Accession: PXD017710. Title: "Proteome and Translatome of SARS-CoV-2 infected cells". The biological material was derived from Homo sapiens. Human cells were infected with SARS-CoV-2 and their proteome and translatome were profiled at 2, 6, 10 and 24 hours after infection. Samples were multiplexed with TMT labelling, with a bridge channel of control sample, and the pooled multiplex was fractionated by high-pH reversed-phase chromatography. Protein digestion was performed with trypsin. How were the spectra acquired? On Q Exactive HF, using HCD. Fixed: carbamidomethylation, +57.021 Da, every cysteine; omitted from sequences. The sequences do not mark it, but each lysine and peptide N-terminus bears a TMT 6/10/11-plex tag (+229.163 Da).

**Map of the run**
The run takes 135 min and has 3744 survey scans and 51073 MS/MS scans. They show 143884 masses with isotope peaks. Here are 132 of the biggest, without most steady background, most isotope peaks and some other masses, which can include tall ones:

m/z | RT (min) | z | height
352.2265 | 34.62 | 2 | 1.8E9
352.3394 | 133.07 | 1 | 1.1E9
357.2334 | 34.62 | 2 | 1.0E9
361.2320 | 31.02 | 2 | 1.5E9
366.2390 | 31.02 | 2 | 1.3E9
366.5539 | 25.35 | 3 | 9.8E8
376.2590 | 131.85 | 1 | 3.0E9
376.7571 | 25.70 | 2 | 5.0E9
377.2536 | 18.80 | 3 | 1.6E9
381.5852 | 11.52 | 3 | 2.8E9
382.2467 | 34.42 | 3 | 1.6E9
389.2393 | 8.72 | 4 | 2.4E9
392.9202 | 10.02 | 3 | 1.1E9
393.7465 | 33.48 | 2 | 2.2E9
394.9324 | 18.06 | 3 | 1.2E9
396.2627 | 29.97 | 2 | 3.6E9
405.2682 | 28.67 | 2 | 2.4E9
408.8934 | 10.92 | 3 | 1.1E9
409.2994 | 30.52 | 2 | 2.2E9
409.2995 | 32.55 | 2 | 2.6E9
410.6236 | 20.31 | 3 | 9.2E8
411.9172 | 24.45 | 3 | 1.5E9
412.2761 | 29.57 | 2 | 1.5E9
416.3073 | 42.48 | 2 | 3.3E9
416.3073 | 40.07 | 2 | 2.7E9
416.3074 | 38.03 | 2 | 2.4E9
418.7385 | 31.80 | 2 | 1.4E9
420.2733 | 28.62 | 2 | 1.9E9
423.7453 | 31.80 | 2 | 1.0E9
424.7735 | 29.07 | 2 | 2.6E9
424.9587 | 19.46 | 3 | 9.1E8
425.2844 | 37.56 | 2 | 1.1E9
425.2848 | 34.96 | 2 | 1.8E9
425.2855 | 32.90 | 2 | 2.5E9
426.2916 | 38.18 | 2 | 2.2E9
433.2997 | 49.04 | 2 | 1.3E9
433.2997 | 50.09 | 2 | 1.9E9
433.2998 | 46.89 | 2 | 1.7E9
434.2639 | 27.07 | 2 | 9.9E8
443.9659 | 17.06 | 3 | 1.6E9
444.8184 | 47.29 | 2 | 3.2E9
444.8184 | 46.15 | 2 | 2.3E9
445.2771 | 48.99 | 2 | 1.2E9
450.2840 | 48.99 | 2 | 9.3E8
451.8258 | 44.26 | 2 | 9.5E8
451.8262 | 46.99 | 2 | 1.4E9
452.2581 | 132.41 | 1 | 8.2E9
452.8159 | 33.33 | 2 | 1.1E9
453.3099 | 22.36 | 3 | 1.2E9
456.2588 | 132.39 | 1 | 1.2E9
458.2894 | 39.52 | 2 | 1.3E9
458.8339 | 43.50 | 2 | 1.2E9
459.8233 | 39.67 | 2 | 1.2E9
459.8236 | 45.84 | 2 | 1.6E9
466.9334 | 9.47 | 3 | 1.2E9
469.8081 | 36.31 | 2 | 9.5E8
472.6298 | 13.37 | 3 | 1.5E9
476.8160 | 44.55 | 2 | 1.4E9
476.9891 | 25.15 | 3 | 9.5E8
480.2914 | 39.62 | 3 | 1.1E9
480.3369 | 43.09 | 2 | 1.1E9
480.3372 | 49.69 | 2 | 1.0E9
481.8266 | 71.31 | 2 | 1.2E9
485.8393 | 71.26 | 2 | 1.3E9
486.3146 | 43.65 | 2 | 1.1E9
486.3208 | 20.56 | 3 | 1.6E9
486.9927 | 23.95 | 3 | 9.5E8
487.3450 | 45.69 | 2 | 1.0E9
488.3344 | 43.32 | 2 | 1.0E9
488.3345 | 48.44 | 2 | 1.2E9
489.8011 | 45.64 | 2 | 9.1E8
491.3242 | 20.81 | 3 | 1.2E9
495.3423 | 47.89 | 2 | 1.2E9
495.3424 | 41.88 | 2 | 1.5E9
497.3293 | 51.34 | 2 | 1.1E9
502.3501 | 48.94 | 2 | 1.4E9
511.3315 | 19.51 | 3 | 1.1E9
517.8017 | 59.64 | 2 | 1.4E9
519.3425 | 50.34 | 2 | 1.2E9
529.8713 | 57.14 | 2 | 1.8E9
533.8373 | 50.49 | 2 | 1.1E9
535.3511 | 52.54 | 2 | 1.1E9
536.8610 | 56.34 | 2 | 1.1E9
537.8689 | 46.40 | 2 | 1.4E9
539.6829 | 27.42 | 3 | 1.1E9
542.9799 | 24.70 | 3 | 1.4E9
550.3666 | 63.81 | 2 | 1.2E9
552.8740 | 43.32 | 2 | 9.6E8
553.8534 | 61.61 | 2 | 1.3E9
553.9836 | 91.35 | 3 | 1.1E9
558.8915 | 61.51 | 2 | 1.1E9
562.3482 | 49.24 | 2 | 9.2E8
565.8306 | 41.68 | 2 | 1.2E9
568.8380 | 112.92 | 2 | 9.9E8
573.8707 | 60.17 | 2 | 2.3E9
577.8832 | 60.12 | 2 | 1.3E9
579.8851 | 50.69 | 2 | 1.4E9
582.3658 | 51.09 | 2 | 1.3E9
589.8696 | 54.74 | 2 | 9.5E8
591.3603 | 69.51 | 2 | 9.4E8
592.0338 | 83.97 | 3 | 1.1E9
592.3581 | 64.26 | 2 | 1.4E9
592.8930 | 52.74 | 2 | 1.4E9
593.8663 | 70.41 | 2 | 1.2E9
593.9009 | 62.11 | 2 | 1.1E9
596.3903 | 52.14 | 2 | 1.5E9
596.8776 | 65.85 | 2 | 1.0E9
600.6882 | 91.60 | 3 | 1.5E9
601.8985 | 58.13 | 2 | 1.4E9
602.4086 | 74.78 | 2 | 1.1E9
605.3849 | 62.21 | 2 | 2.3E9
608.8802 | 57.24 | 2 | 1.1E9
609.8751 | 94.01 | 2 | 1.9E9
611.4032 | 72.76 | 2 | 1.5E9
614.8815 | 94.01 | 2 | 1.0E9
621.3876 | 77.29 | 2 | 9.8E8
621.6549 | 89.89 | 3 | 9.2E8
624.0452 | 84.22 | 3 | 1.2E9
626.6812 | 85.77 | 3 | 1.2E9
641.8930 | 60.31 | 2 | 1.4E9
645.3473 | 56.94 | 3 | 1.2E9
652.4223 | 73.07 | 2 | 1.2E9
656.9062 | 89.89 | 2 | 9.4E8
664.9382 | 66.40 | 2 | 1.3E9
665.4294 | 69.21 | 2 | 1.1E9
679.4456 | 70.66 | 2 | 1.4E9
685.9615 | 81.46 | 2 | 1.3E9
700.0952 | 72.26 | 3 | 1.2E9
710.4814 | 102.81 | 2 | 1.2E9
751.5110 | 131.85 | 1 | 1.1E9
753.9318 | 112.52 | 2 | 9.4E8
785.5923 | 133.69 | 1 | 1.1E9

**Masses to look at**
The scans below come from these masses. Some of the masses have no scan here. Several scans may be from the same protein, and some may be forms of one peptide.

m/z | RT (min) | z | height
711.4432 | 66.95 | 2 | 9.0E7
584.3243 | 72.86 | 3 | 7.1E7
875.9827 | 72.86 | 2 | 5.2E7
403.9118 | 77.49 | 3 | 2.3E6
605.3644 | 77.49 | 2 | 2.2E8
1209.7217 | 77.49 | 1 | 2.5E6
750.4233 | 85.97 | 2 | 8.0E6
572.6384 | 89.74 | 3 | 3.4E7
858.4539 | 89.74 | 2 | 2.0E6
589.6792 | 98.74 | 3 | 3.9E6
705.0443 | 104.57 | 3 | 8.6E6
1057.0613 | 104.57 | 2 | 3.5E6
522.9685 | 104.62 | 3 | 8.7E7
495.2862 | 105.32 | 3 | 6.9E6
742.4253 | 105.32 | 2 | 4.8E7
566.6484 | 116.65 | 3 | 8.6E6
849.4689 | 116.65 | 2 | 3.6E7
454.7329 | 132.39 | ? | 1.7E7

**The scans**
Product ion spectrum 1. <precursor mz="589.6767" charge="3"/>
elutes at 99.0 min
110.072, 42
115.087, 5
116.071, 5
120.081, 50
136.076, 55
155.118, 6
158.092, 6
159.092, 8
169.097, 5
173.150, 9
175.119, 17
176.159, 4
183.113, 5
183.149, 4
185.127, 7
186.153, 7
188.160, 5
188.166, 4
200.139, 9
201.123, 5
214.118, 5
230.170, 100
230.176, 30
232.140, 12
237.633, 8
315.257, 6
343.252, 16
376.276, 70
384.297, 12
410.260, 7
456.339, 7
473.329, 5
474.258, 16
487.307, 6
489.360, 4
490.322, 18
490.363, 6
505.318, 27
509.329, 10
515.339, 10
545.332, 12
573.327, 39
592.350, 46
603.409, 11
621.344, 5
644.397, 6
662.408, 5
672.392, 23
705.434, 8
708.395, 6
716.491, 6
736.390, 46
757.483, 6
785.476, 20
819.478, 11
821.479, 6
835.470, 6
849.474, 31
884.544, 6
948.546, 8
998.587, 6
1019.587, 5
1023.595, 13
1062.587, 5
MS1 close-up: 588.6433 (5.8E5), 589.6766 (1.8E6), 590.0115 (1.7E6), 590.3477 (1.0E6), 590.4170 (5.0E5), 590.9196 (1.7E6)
Assignment: PM(ox)VYLVNLSEK
Confidence in the match: confident
Also possible: none
Source protein: Obg-like ATPase 1 (OLA1, Q9NTK5)
Annotation:
110.072, 42 none
115.087, 5 none
116.071, 5 none
120.081, 50 none
136.076, 55 imm Y
155.118, 6 none
158.092, 6 none
159.092, 8 none
169.097, 5 none
173.150, 9 none
175.119, 17 none
176.159, 4 none
183.113, 5 none
183.149, 4 none
185.127, 7 none
186.153, 7 none
188.160, 5 none
188.166, 4 none
200.139, 9 none
201.123, 5 none
214.118, 5 none
230.170, 100 tag ion
230.176, 30 none
232.140, 12 none
237.633, 8 none
315.257, 6 none
343.252, 16 none
376.276, 70 y1+
384.297, 12 none
410.260, 7 b2-CH4SO+
456.339, 7 none
473.329, 5 none
474.258, 16 b2+
487.307, 6 y2-H2O+
489.360, 4 none
490.322, 18 none
490.363, 6 none
505.318, 27 y2+
509.329, 10 b3-CH4SO+
515.339, 10 none
545.332, 12 a3+
573.327, 39 b3+
592.350, 46 y3+
603.409, 11 none
621.344, 5 none
644.397, 6 none
662.408, 5 none
672.392, 23 b4-CH4SO+
705.434, 8 y4+
708.395, 6 a4+
716.491, 6 none
736.390, 46 b4+
757.483, 6 none
785.476, 20 b5-CH4SO+
819.478, 11 y5+
821.479, 6 a5+
835.470, 6 none
849.474, 31 b5+
884.544, 6 b6-CH4SO+
948.546, 8 b6+
998.587, 6 b7-CH4SO+
1019.587, 5 none
1023.595, 13 none
1062.587, 5 b7+

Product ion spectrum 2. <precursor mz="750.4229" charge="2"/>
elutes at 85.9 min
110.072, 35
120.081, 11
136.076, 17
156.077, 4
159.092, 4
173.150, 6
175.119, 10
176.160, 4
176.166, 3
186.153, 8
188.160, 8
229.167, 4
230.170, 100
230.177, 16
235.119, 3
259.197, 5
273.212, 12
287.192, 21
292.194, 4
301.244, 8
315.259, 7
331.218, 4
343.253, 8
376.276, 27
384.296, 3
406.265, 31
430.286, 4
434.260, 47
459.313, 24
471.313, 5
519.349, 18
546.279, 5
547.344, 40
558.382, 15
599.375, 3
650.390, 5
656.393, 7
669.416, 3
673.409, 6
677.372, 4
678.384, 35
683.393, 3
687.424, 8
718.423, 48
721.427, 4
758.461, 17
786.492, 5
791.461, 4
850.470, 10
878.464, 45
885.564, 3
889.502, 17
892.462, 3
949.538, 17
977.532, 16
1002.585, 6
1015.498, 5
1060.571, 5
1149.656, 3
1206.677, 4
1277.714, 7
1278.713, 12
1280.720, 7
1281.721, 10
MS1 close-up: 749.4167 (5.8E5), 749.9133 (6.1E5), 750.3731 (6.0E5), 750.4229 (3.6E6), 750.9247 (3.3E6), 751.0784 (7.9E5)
Assignment: GFIMAEVM(ox)K
Confidence in the match: confident
Also possible: none
Source protein: Obg-like ATPase 1 (OLA1, Q9NTK5)
Annotation:
110.072, 35 none
120.081, 11 imm F
136.076, 17 none
156.077, 4 none
159.092, 4 none
173.150, 6 none
175.119, 10 none
176.160, 4 none
176.166, 3 none
186.153, 8 none
188.160, 8 none
229.167, 4 none
230.170, 100 tag ion
230.177, 16 none
235.119, 3 none
259.197, 5 a1+
273.212, 12 none
287.192, 21 b1+
292.194, 4 none
301.244, 8 none
315.259, 7 none
331.218, 4 none
343.253, 8 none
376.276, 27 y1+
384.296, 3 none
406.265, 31 a2+
430.286, 4 none
434.260, 47 b2+
459.313, 24 y2-CH4SO+
471.313, 5 none
519.349, 18 a3+
546.279, 5 none
547.344, 40 b3+
558.382, 15 y3-CH4SO+
599.375, 3 none
650.390, 5 a4+
656.393, 7 none
669.416, 3 none
673.409, 6 none
677.372, 4 none
678.384, 35 b4+
683.393, 3 none
687.424, 8 y4-CH4SO+
718.423, 48 precursor-CH4SO++
721.427, 4 none
758.461, 17 y5-CH4SO+
786.492, 5 none
791.461, 4 none
850.470, 10 a6+
878.464, 45 b6+
885.564, 3 none
889.502, 17 y6-CH4SO+
892.462, 3 none
949.538, 17 a7+
977.532, 16 b7+
1002.585, 6 y7-CH4SO+
1015.498, 5 none
1060.571, 5 b8-CH4SO+
1149.656, 3 y8-CH4SO+
1206.677, 4 none
1277.714, 7 none
1278.713, 12 none
1280.720, 7 none
1281.721, 10 none

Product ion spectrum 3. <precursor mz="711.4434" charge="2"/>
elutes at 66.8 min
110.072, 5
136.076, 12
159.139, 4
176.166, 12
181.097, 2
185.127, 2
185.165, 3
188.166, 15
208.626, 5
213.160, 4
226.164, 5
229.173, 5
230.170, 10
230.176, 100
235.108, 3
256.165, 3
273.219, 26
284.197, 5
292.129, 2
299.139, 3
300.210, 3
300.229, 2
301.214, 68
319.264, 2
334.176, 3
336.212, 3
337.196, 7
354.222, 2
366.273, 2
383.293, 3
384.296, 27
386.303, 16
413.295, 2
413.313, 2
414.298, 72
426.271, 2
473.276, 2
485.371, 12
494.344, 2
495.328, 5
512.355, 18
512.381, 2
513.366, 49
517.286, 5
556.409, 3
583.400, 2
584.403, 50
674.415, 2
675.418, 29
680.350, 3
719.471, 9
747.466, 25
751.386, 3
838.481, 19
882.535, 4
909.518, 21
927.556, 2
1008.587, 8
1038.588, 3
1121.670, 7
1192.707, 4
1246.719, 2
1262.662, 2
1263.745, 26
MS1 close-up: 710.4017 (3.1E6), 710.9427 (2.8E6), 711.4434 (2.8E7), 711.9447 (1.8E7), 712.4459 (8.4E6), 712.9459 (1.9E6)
Assignment: no reliable match

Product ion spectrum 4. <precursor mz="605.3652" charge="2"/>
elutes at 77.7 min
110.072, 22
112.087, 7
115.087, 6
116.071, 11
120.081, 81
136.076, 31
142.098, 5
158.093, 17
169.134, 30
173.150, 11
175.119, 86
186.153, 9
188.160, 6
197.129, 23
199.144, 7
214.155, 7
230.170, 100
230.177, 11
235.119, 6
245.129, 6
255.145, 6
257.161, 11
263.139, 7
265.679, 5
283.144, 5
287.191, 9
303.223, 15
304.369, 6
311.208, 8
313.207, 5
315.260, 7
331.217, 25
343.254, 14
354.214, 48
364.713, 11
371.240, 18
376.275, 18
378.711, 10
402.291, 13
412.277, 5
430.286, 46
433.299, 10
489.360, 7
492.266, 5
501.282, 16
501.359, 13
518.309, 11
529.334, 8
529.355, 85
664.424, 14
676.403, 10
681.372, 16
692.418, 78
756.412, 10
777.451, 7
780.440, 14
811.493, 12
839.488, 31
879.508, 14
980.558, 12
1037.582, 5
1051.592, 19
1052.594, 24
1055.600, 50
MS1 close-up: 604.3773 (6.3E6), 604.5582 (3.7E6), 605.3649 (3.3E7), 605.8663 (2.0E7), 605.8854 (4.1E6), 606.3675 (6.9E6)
Assignment: TVVYFPVR
Confidence in the match: confident
Also possible: none
Source protein: Glutathione S-transferase P (GSTP1, P09211)
Annotation:
110.072, 22 none
112.087, 7 imm R-NH3
115.087, 6 none
116.071, 11 none
120.081, 81 imm F
136.076, 31 imm Y
142.098, 5 none
158.093, 17 y1-NH3+
169.134, 30 int. PV-CO
173.150, 11 none
175.119, 86 y1+
186.153, 9 none
188.160, 6 none
197.129, 23 int. PV
199.144, 7 int. VV
214.155, 7 none
230.170, 100 tag ion
230.177, 11 none
235.119, 6 none
245.129, 6 int. FP
255.145, 6 none
257.161, 11 y2-NH3+
263.139, 7 int. VY
265.679, 5 none
283.144, 5 none
287.191, 9 none
303.223, 15 a1+
304.369, 6 none
311.208, 8 none
313.207, 5 none
315.260, 7 none
331.217, 25 b1+
343.254, 14 none
354.214, 48 y3-NH3+
364.713, 11 none
371.240, 18 y3+
376.275, 18 none
378.711, 10 none
402.291, 13 a2+
412.277, 5 b2-H2O+
430.286, 46 b2+
433.299, 10 none
489.360, 7 none
492.266, 5 none
501.282, 16 y4-NH3+
501.359, 13 a3+
518.309, 11 y4+
529.334, 8 none
529.355, 85 b3+
664.424, 14 a4+
676.403, 10 none
681.372, 16 y5+
692.418, 78 b4+
756.412, 10 none
777.451, 7 none
780.440, 14 y6+
811.493, 12 a5+
839.488, 31 b5+
879.508, 14 y7+
980.558, 12 none
1037.582, 5 none
1051.592, 19 none
1052.594, 24 none
1055.600, 50 none

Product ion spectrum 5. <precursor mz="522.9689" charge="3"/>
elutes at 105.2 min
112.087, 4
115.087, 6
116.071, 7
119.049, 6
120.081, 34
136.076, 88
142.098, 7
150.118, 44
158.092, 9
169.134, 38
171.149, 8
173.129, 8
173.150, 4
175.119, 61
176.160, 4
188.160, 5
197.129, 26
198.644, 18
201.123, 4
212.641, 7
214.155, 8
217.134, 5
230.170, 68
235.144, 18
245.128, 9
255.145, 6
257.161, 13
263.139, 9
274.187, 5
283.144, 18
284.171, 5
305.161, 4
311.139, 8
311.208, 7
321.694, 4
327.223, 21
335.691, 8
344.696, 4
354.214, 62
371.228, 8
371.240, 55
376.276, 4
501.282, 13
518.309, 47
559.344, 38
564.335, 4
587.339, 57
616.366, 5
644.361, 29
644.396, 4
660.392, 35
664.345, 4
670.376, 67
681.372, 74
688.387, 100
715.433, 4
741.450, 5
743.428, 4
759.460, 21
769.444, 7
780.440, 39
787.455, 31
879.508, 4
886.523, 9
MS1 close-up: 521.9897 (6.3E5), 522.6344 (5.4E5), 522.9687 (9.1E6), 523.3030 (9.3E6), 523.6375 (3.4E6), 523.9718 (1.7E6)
Against scan 4, the neutral mass is about 357.17 Da heavier. The peaks in common include scan 4's y1+, y3+, y4+, y5+, y6+ and y7+. Shifted by that mass: scan 4's b1+ to 688.387 (b4+ here), b2+ to 787.455 (b5+ here), b3+ to 886.523 (b6+ here).
Assignment: PPYTVVYFPVR
Confidence in the match: confident
Also possible: none
Source protein: Glutathione S-transferase P (GSTP1, P09211)
Annotation:
112.087, 4 imm R-NH3
115.087, 6 none
116.071, 7 none
119.049, 6 none
120.081, 34 imm F
136.076, 88 imm Y
142.098, 7 none
150.118, 44 none
158.092, 9 y1-NH3+
169.134, 38 int. PV-CO
171.149, 8 none
173.129, 8 int. TV-CO
173.150, 4 none
175.119, 61 y1+
176.160, 4 none
188.160, 5 none
197.129, 26 int. PV
198.644, 18 none
201.123, 4 int. TV
212.641, 7 none
214.155, 8 none
217.134, 5 int. FP-CO
230.170, 68 tag ion
235.144, 18 int. VY-CO
245.128, 9 int. FP
255.145, 6 none
257.161, 13 y2-NH3+
263.139, 9 int. VY
274.187, 5 y2+
283.144, 18 int. YF-CO
284.171, 5 none
305.161, 4 none
311.139, 8 int. YF
311.208, 7 none
321.694, 4 none
327.223, 21 b1+
335.691, 8 none
344.696, 4 none
354.214, 62 y3-NH3+
371.228, 8 none
371.240, 55 y3+
376.276, 4 none
501.282, 13 y4-NH3+
518.309, 47 y4+
559.344, 38 a3+
564.335, 4 none
587.339, 57 b3+
616.366, 5 none
644.361, 29 none
644.396, 4 none
660.392, 35 a4+
664.345, 4 y5-NH3+
670.376, 67 b4-H2O+
681.372, 74 y5+
688.387, 100 b4+
715.433, 4 none
741.450, 5 none
743.428, 4 none
759.460, 21 a5+
769.444, 7 b5-H2O+
780.440, 39 y6+
787.455, 31 b5+
879.508, 4 y7+
886.523, 9 b6+

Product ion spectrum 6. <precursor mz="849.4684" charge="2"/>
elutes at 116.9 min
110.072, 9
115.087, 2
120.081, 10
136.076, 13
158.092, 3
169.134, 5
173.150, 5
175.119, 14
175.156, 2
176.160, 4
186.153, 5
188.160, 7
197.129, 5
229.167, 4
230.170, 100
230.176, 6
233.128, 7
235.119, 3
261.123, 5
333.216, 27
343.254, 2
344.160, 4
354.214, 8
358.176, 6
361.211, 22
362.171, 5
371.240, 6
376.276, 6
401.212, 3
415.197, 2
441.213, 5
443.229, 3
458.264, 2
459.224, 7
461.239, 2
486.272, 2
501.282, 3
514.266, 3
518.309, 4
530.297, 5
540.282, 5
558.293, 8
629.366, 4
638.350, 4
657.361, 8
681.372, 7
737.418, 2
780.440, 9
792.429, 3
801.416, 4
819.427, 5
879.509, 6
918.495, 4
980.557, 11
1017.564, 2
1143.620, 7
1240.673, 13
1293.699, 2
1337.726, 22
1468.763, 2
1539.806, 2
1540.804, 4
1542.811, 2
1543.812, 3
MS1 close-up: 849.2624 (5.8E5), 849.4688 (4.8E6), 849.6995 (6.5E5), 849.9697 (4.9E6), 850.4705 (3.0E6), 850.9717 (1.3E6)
Relative to scan 5, the neutral mass is about 131.04 Da heavier. Recurring here: that scan's y1+, y3+, y4+, y5+, y6+ and y7+. Moved by the same mass: that scan's b1+ to 458.264 (b2+ here), b4+ to 819.427 (b5+ here), b5+ to 918.495 (b6+ here), b6+ to 1017.564 (b7+ here).
Assignment: MPPYTVVYFPVR
Confidence in the match: confident
Also possible: none
Source protein: Glutathione S-transferase P (GSTP1, P09211)
Annotation:
110.072, 9 none
115.087, 2 none
120.081, 10 imm F
136.076, 13 imm Y
158.092, 3 y1-NH3+
169.134, 5 int. PV-CO
173.150, 5 none
175.119, 14 y1+
175.156, 2 none
176.160, 4 none
186.153, 5 none
188.160, 7 none
197.129, 5 int. PV
229.167, 4 none
230.170, 100 tag ion
230.176, 6 none
233.128, 7 int. PY-CO
235.119, 3 none
261.123, 5 int. PY
333.216, 27 a1+
343.254, 2 none
344.160, 4 int. PYT-H2O
354.214, 8 y3-NH3+
358.176, 6 int. PPY
361.211, 22 b1+
362.171, 5 int. PYT
371.240, 6 y3+
376.276, 6 none
401.212, 3 none
415.197, 2 none
441.213, 5 none
443.229, 3 none
458.264, 2 b2+
459.224, 7 int. PPYT
461.239, 2 int. PYTV
486.272, 2 none
501.282, 3 y4-NH3+
514.266, 3 none
518.309, 4 y4+
530.297, 5 none
540.282, 5 none
558.293, 8 int. PPYTV
629.366, 4 none
638.350, 4 none
657.361, 8 int. PPYTVV
681.372, 7 y5+
737.418, 2 none
780.440, 9 y6+
792.429, 3 none
801.416, 4 b5-H2O+
819.427, 5 b5+
879.509, 6 y7+
918.495, 4 b6+
980.557, 11 y8+
1017.564, 2 b7+
1143.620, 7 y9+
1240.673, 13 y10+
1293.699, 2 none
1337.726, 22 y11+
1468.763, 2 none
1539.806, 2 none
1540.804, 4 none
1542.811, 2 none
1543.812, 3 none

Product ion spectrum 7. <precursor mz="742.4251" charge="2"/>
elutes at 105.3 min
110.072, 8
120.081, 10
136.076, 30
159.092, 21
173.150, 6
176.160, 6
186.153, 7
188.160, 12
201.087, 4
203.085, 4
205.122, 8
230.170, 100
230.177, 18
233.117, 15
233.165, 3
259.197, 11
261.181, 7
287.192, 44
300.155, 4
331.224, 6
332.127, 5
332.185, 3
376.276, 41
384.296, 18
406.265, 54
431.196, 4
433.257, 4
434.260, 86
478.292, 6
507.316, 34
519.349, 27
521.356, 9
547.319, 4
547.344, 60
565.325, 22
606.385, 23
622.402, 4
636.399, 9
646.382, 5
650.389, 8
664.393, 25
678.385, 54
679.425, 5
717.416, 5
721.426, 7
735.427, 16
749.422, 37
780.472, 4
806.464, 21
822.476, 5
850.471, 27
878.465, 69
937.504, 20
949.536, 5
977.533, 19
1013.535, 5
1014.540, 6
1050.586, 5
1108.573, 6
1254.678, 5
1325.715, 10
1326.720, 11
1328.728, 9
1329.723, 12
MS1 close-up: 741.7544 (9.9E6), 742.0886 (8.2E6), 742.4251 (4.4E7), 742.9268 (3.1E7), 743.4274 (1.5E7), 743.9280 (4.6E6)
Against scan 2, this peptide measures about 16.00 Da lighter. Shared peaks include scan 2's b1+, b2+, b3+, b4+, b6+, b7+ and y1+.
Assignment: GFIMAEVMK
Confidence in the match: confident
Also possible: none
Source protein: Obg-like ATPase 1 (OLA1, Q9NTK5)
Annotation:
110.072, 8 none
120.081, 10 imm F
136.076, 30 none
159.092, 21 none
173.150, 6 none
176.160, 6 none
186.153, 7 none
188.160, 12 none
201.087, 4 int. AE
203.085, 4 int. MA
205.122, 8 none
230.170, 100 tag ion
230.177, 18 none
233.117, 15 none
233.165, 3 none
259.197, 11 a1+
261.181, 7 none
287.192, 44 b1+
300.155, 4 int. AEV
331.224, 6 none
332.127, 5 int. MAE
332.185, 3 none
376.276, 41 y1+
384.296, 18 none
406.265, 54 a2+
431.196, 4 int. MAEV
433.257, 4 none
434.260, 86 b2+
478.292, 6 none
507.316, 34 y2+
519.349, 27 a3+
521.356, 9 none
547.319, 4 none
547.344, 60 b3+
565.325, 22 none
606.385, 23 y3+
622.402, 4 none
636.399, 9 none
646.382, 5 none
650.389, 8 a4+
664.393, 25 none
678.385, 54 b4+
679.425, 5 none
717.416, 5 y4-H2O+
721.426, 7 a5+
735.427, 16 y4+
749.422, 37 b5+
780.472, 4 none
806.464, 21 y5+
822.476, 5 none
850.471, 27 a6+
878.465, 69 b6+
937.504, 20 y6+
949.536, 5 a7+
977.533, 19 b7+
1013.535, 5 none
1014.540, 6 none
1050.586, 5 y7+
1108.573, 6 b8+
1254.678, 5 none
1325.715, 10 none
1326.720, 11 none
1328.728, 9 none
1329.723, 12 none

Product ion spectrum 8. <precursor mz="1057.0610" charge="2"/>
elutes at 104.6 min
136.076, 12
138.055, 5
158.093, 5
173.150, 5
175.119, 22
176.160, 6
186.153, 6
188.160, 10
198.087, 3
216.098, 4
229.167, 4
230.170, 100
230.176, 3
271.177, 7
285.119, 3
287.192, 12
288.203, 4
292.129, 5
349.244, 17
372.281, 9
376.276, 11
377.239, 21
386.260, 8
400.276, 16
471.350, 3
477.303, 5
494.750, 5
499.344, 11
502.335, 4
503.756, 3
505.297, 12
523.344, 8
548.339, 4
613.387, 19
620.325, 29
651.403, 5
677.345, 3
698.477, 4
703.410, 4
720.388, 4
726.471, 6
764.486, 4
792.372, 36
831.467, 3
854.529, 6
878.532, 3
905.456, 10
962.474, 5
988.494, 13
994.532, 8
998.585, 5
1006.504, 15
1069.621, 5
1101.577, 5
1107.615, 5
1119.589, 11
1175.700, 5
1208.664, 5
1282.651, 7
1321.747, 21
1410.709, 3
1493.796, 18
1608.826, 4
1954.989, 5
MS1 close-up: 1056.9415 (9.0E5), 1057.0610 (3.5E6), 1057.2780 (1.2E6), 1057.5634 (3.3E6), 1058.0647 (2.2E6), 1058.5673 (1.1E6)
Assignment: FQDGDLTLYQSNTILR
Confidence in the match: confident
Also possible: none
Source protein: Glutathione S-transferase P (GSTP1, P09211)
Annotation:
136.076, 12 imm Y
138.055, 5 none
158.093, 5 y1-NH3+
173.150, 5 none
175.119, 22 y1+
176.160, 6 none
186.153, 6 none
188.160, 10 none
198.087, 3 int. QS-H2O
216.098, 4 int. QS
229.167, 4 none
230.170, 100 tag ion
230.176, 3 none
271.177, 7 y2-NH3+
285.119, 3 none
287.192, 12 none
288.203, 4 y2+
292.129, 5 int. YQ
349.244, 17 a1+
372.281, 9 none
376.276, 11 none
377.239, 21 b1+
386.260, 8 none
400.276, 16 none
471.350, 3 none
477.303, 5 a2+
494.750, 5 none
499.344, 11 none
502.335, 4 y4+
503.756, 3 none
505.297, 12 b2+
523.344, 8 none
548.339, 4 none
613.387, 19 none
620.325, 29 b3+
651.403, 5 none
677.345, 3 b4+
698.477, 4 none
703.410, 4 y6+
720.388, 4 none
726.471, 6 none
764.486, 4 none
792.372, 36 b5+
831.467, 3 y7+
854.529, 6 none
878.532, 3 none
905.456, 10 b6+
962.474, 5 none
988.494, 13 b7-H2O+
994.532, 8 y8+
998.585, 5 none
1006.504, 15 b7+
1069.621, 5 none
1101.577, 5 b8-H2O+
1107.615, 5 y9+
1119.589, 11 b8+
1175.700, 5 none
1208.664, 5 y10+
1282.651, 7 b9+
1321.747, 21 y11+
1410.709, 3 b10+
1493.796, 18 y13+
1608.826, 4 y14+
1954.989, 5 none

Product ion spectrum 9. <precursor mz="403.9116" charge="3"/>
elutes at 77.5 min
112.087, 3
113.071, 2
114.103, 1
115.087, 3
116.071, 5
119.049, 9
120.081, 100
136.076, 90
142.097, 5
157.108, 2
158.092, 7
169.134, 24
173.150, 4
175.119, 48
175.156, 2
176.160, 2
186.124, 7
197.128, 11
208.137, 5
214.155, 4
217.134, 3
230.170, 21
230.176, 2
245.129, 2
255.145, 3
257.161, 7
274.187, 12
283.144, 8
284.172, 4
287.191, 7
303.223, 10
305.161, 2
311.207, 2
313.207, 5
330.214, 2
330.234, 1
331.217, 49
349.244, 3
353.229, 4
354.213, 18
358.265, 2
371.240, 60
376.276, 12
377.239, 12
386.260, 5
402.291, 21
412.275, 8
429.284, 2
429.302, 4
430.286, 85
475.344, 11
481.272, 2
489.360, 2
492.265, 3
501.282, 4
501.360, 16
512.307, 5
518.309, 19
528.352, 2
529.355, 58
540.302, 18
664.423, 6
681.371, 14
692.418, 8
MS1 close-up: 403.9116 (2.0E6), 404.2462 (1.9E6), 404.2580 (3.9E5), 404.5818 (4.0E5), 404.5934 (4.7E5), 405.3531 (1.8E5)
Same neutral mass as scan 4, in a different charge state and at about the same time. The peaks in common include that scan's b1+, b2+, b3+, b4+, y1+, y3+, y4+ and y5+.
Assignment: TVVYFPVR
Confidence in the match: confident
Also possible: none
Source protein: Glutathione S-transferase P (GSTP1, P09211)
Annotation:
112.087, 3 imm R-NH3
113.071, 2 none
114.103, 1 none
115.087, 3 none
116.071, 5 none
119.049, 9 none
120.081, 100 imm F
136.076, 90 imm Y
142.097, 5 none
157.108, 2 y1-H2O+
158.092, 7 y1-NH3+
169.134, 24 int. PV-CO
173.150, 4 none
175.119, 48 y1+
175.156, 2 none
176.160, 2 none
186.124, 7 y3++
197.128, 11 int. PV
208.137, 5 none
214.155, 4 none
217.134, 3 int. FP-CO
230.170, 21 tag ion
230.176, 2 none
245.129, 2 int. FP
255.145, 3 none
257.161, 7 y2-NH3+
274.187, 12 y2+
283.144, 8 none
284.172, 4 none
287.191, 7 none
303.223, 10 a1+
305.161, 2 none
311.207, 2 none
313.207, 5 none
330.214, 2 none
330.234, 1 none
331.217, 49 b1+
349.244, 3 none
353.229, 4 y3-H2O+
354.213, 18 y3-NH3+
358.265, 2 none
371.240, 60 y3+
376.276, 12 none
377.239, 12 none
386.260, 5 none
402.291, 21 a2+
412.275, 8 b2-H2O+
429.284, 2 none
429.302, 4 none
430.286, 85 b2+
475.344, 11 none
481.272, 2 none
489.360, 2 none
492.265, 3 none
501.282, 4 y4-NH3+
501.360, 16 a3+
512.307, 5 none
518.309, 19 y4+
528.352, 2 none
529.355, 58 b3+
540.302, 18 none
664.423, 6 a4+
681.371, 14 y5+
692.418, 8 b4+

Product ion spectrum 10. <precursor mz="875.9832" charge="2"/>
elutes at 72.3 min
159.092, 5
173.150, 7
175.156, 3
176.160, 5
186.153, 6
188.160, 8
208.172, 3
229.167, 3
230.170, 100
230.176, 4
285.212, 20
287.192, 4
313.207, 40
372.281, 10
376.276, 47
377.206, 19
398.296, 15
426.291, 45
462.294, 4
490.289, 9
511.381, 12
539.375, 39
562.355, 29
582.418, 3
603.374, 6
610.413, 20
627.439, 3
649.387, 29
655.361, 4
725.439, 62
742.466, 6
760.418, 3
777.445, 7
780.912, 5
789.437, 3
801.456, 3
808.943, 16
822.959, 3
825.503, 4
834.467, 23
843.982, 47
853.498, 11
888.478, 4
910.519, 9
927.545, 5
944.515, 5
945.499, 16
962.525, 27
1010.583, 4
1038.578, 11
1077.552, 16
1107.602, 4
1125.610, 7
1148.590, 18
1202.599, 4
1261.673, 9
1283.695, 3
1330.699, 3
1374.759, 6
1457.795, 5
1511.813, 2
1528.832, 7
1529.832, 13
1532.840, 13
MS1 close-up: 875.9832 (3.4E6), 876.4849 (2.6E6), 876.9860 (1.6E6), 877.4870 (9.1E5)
Assignment: M(ox)LLADQGQSWK
Confidence in the match: confident
Also possible: none
Source protein: Glutathione S-transferase P (GSTP1, P09211)
Annotation:
159.092, 5 imm W
173.150, 7 none
175.156, 3 none
176.160, 5 none
186.153, 6 none
188.160, 8 none
208.172, 3 none
229.167, 3 none
230.170, 100 tag ion
230.176, 4 none
285.212, 20 none
287.192, 4 none
313.207, 40 none
372.281, 10 none
376.276, 47 y1+
377.206, 19 b1+
398.296, 15 none
426.291, 45 b2-CH4SO+
462.294, 4 a2+
490.289, 9 b2+
511.381, 12 none
539.375, 39 b3-CH4SO+
562.355, 29 y2+
582.418, 3 none
603.374, 6 b3+
610.413, 20 b4-CH4SO+
627.439, 3 none
649.387, 29 y3+
655.361, 4 none
725.439, 62 b5-CH4SO+
742.466, 6 none
760.418, 3 y4-NH3+
777.445, 7 y4+
780.912, 5 none
789.437, 3 b5+
801.456, 3 none
808.943, 16 none
822.959, 3 none
825.503, 4 none
834.467, 23 y5+
843.982, 47 precursor-CH4SO++
853.498, 11 b6-CH4SO+
888.478, 4 none
910.519, 9 b7-CH4SO+
927.545, 5 none
944.515, 5 y6-H2O+
945.499, 16 y6-NH3+
962.525, 27 y6+
1010.583, 4 none
1038.578, 11 b8-CH4SO+
1077.552, 16 y7+
1107.602, 4 none
1125.610, 7 b9-CH4SO+
1148.590, 18 y8+
1202.599, 4 none
1261.673, 9 y9+
1283.695, 3 none
1330.699, 3 none
1374.759, 6 y10+
1457.795, 5 none
1511.813, 2 none
1528.832, 7 none
1529.832, 13 none
1532.840, 13 none

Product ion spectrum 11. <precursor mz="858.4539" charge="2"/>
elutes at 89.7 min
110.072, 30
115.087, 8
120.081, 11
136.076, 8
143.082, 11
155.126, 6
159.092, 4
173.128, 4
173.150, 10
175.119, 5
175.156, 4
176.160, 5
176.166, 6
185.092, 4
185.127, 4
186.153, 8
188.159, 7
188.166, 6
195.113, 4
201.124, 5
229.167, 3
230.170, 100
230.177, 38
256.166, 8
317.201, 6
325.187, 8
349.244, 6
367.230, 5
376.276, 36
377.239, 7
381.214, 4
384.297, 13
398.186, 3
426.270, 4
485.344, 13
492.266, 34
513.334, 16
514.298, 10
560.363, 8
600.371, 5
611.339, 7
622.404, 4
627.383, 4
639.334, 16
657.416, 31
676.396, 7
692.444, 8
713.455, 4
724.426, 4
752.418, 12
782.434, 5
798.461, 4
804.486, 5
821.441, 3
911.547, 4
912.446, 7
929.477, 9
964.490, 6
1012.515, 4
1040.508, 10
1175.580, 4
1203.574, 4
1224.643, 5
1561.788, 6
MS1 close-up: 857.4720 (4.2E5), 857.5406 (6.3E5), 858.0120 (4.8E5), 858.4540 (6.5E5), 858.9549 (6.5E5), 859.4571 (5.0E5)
Assignment: FDFLCQYHK
Confidence in the match: confident
Also possible: none
Source protein: Obg-like ATPase 1 (OLA1, Q9NTK5)
Annotation:
110.072, 30 imm H
115.087, 8 none
120.081, 11 imm F
136.076, 8 imm Y
143.082, 11 none
155.126, 6 none
159.092, 4 none
173.128, 4 none
173.150, 10 none
175.119, 5 none
175.156, 4 none
176.160, 5 none
176.166, 6 none
185.092, 4 none
185.127, 4 none
186.153, 8 none
188.159, 7 none
188.166, 6 none
195.113, 4 none
201.124, 5 none
229.167, 3 none
230.170, 100 tag ion
230.177, 38 none
256.166, 8 none
317.201, 6 none
325.187, 8 none
349.244, 6 a1+
367.230, 5 none
376.276, 36 y1+
377.239, 7 b1+
381.214, 4 none
384.297, 13 none
398.186, 3 none
426.270, 4 none
485.344, 13 none
492.266, 34 b2+
513.334, 16 y2+
514.298, 10 none
560.363, 8 none
600.371, 5 none
611.339, 7 a3+
622.404, 4 none
627.383, 4 none
639.334, 16 b3+
657.416, 31 none
676.396, 7 y3+
692.444, 8 none
713.455, 4 none
724.426, 4 a4+
752.418, 12 b4+
782.434, 5 none
798.461, 4 none
804.486, 5 none
821.441, 3 none
911.547, 4 none
912.446, 7 b5+
929.477, 9 none
964.490, 6 y5+
1012.515, 4 a6+
1040.508, 10 b6+
1175.580, 4 a7+
1203.574, 4 b7+
1224.643, 5 y7+
1561.788, 6 none

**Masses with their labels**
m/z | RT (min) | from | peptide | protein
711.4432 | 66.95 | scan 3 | no label | -
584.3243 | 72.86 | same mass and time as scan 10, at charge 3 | M(ox)LLADQGQSWK | GSTP1
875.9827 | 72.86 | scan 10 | M(ox)LLADQGQSWK | GSTP1
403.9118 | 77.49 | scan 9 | TVVYFPVR | GSTP1
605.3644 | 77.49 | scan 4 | TVVYFPVR | GSTP1
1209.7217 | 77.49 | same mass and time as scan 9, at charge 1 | TVVYFPVR | GSTP1
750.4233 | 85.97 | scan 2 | GFIMAEVM(ox)K | OLA1
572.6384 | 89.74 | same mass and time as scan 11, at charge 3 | FDFLCQYHK | OLA1
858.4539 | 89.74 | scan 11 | FDFLCQYHK | OLA1
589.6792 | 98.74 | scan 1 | PM(ox)VYLVNLSEK | OLA1
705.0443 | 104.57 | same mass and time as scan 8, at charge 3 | FQDGDLTLYQSNTILR | GSTP1
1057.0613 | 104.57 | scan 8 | FQDGDLTLYQSNTILR | GSTP1
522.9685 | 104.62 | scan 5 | PPYTVVYFPVR | GSTP1
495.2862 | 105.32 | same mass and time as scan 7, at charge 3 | GFIMAEVMK | OLA1
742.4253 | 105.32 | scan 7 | GFIMAEVMK | OLA1
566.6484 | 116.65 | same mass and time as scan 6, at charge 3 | MPPYTVVYFPVR | GSTP1
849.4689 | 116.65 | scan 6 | MPPYTVVYFPVR | GSTP1
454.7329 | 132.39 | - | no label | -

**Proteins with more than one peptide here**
- Scans 1, 2, 7 and 11: 3 peptides of Obg-like ATPase 1 (OLA1, Q9NTK5). These scans cover residues 71-79, 224-234 and 341-349 of its 396 residues.
- Scans 4, 5, 6, 8, 9 and 10: 5 peptides of Glutathione S-transferase P (GSTP1, P09211). These scans cover residues 1-12, 20-30 and 56-71 of its 210 residues.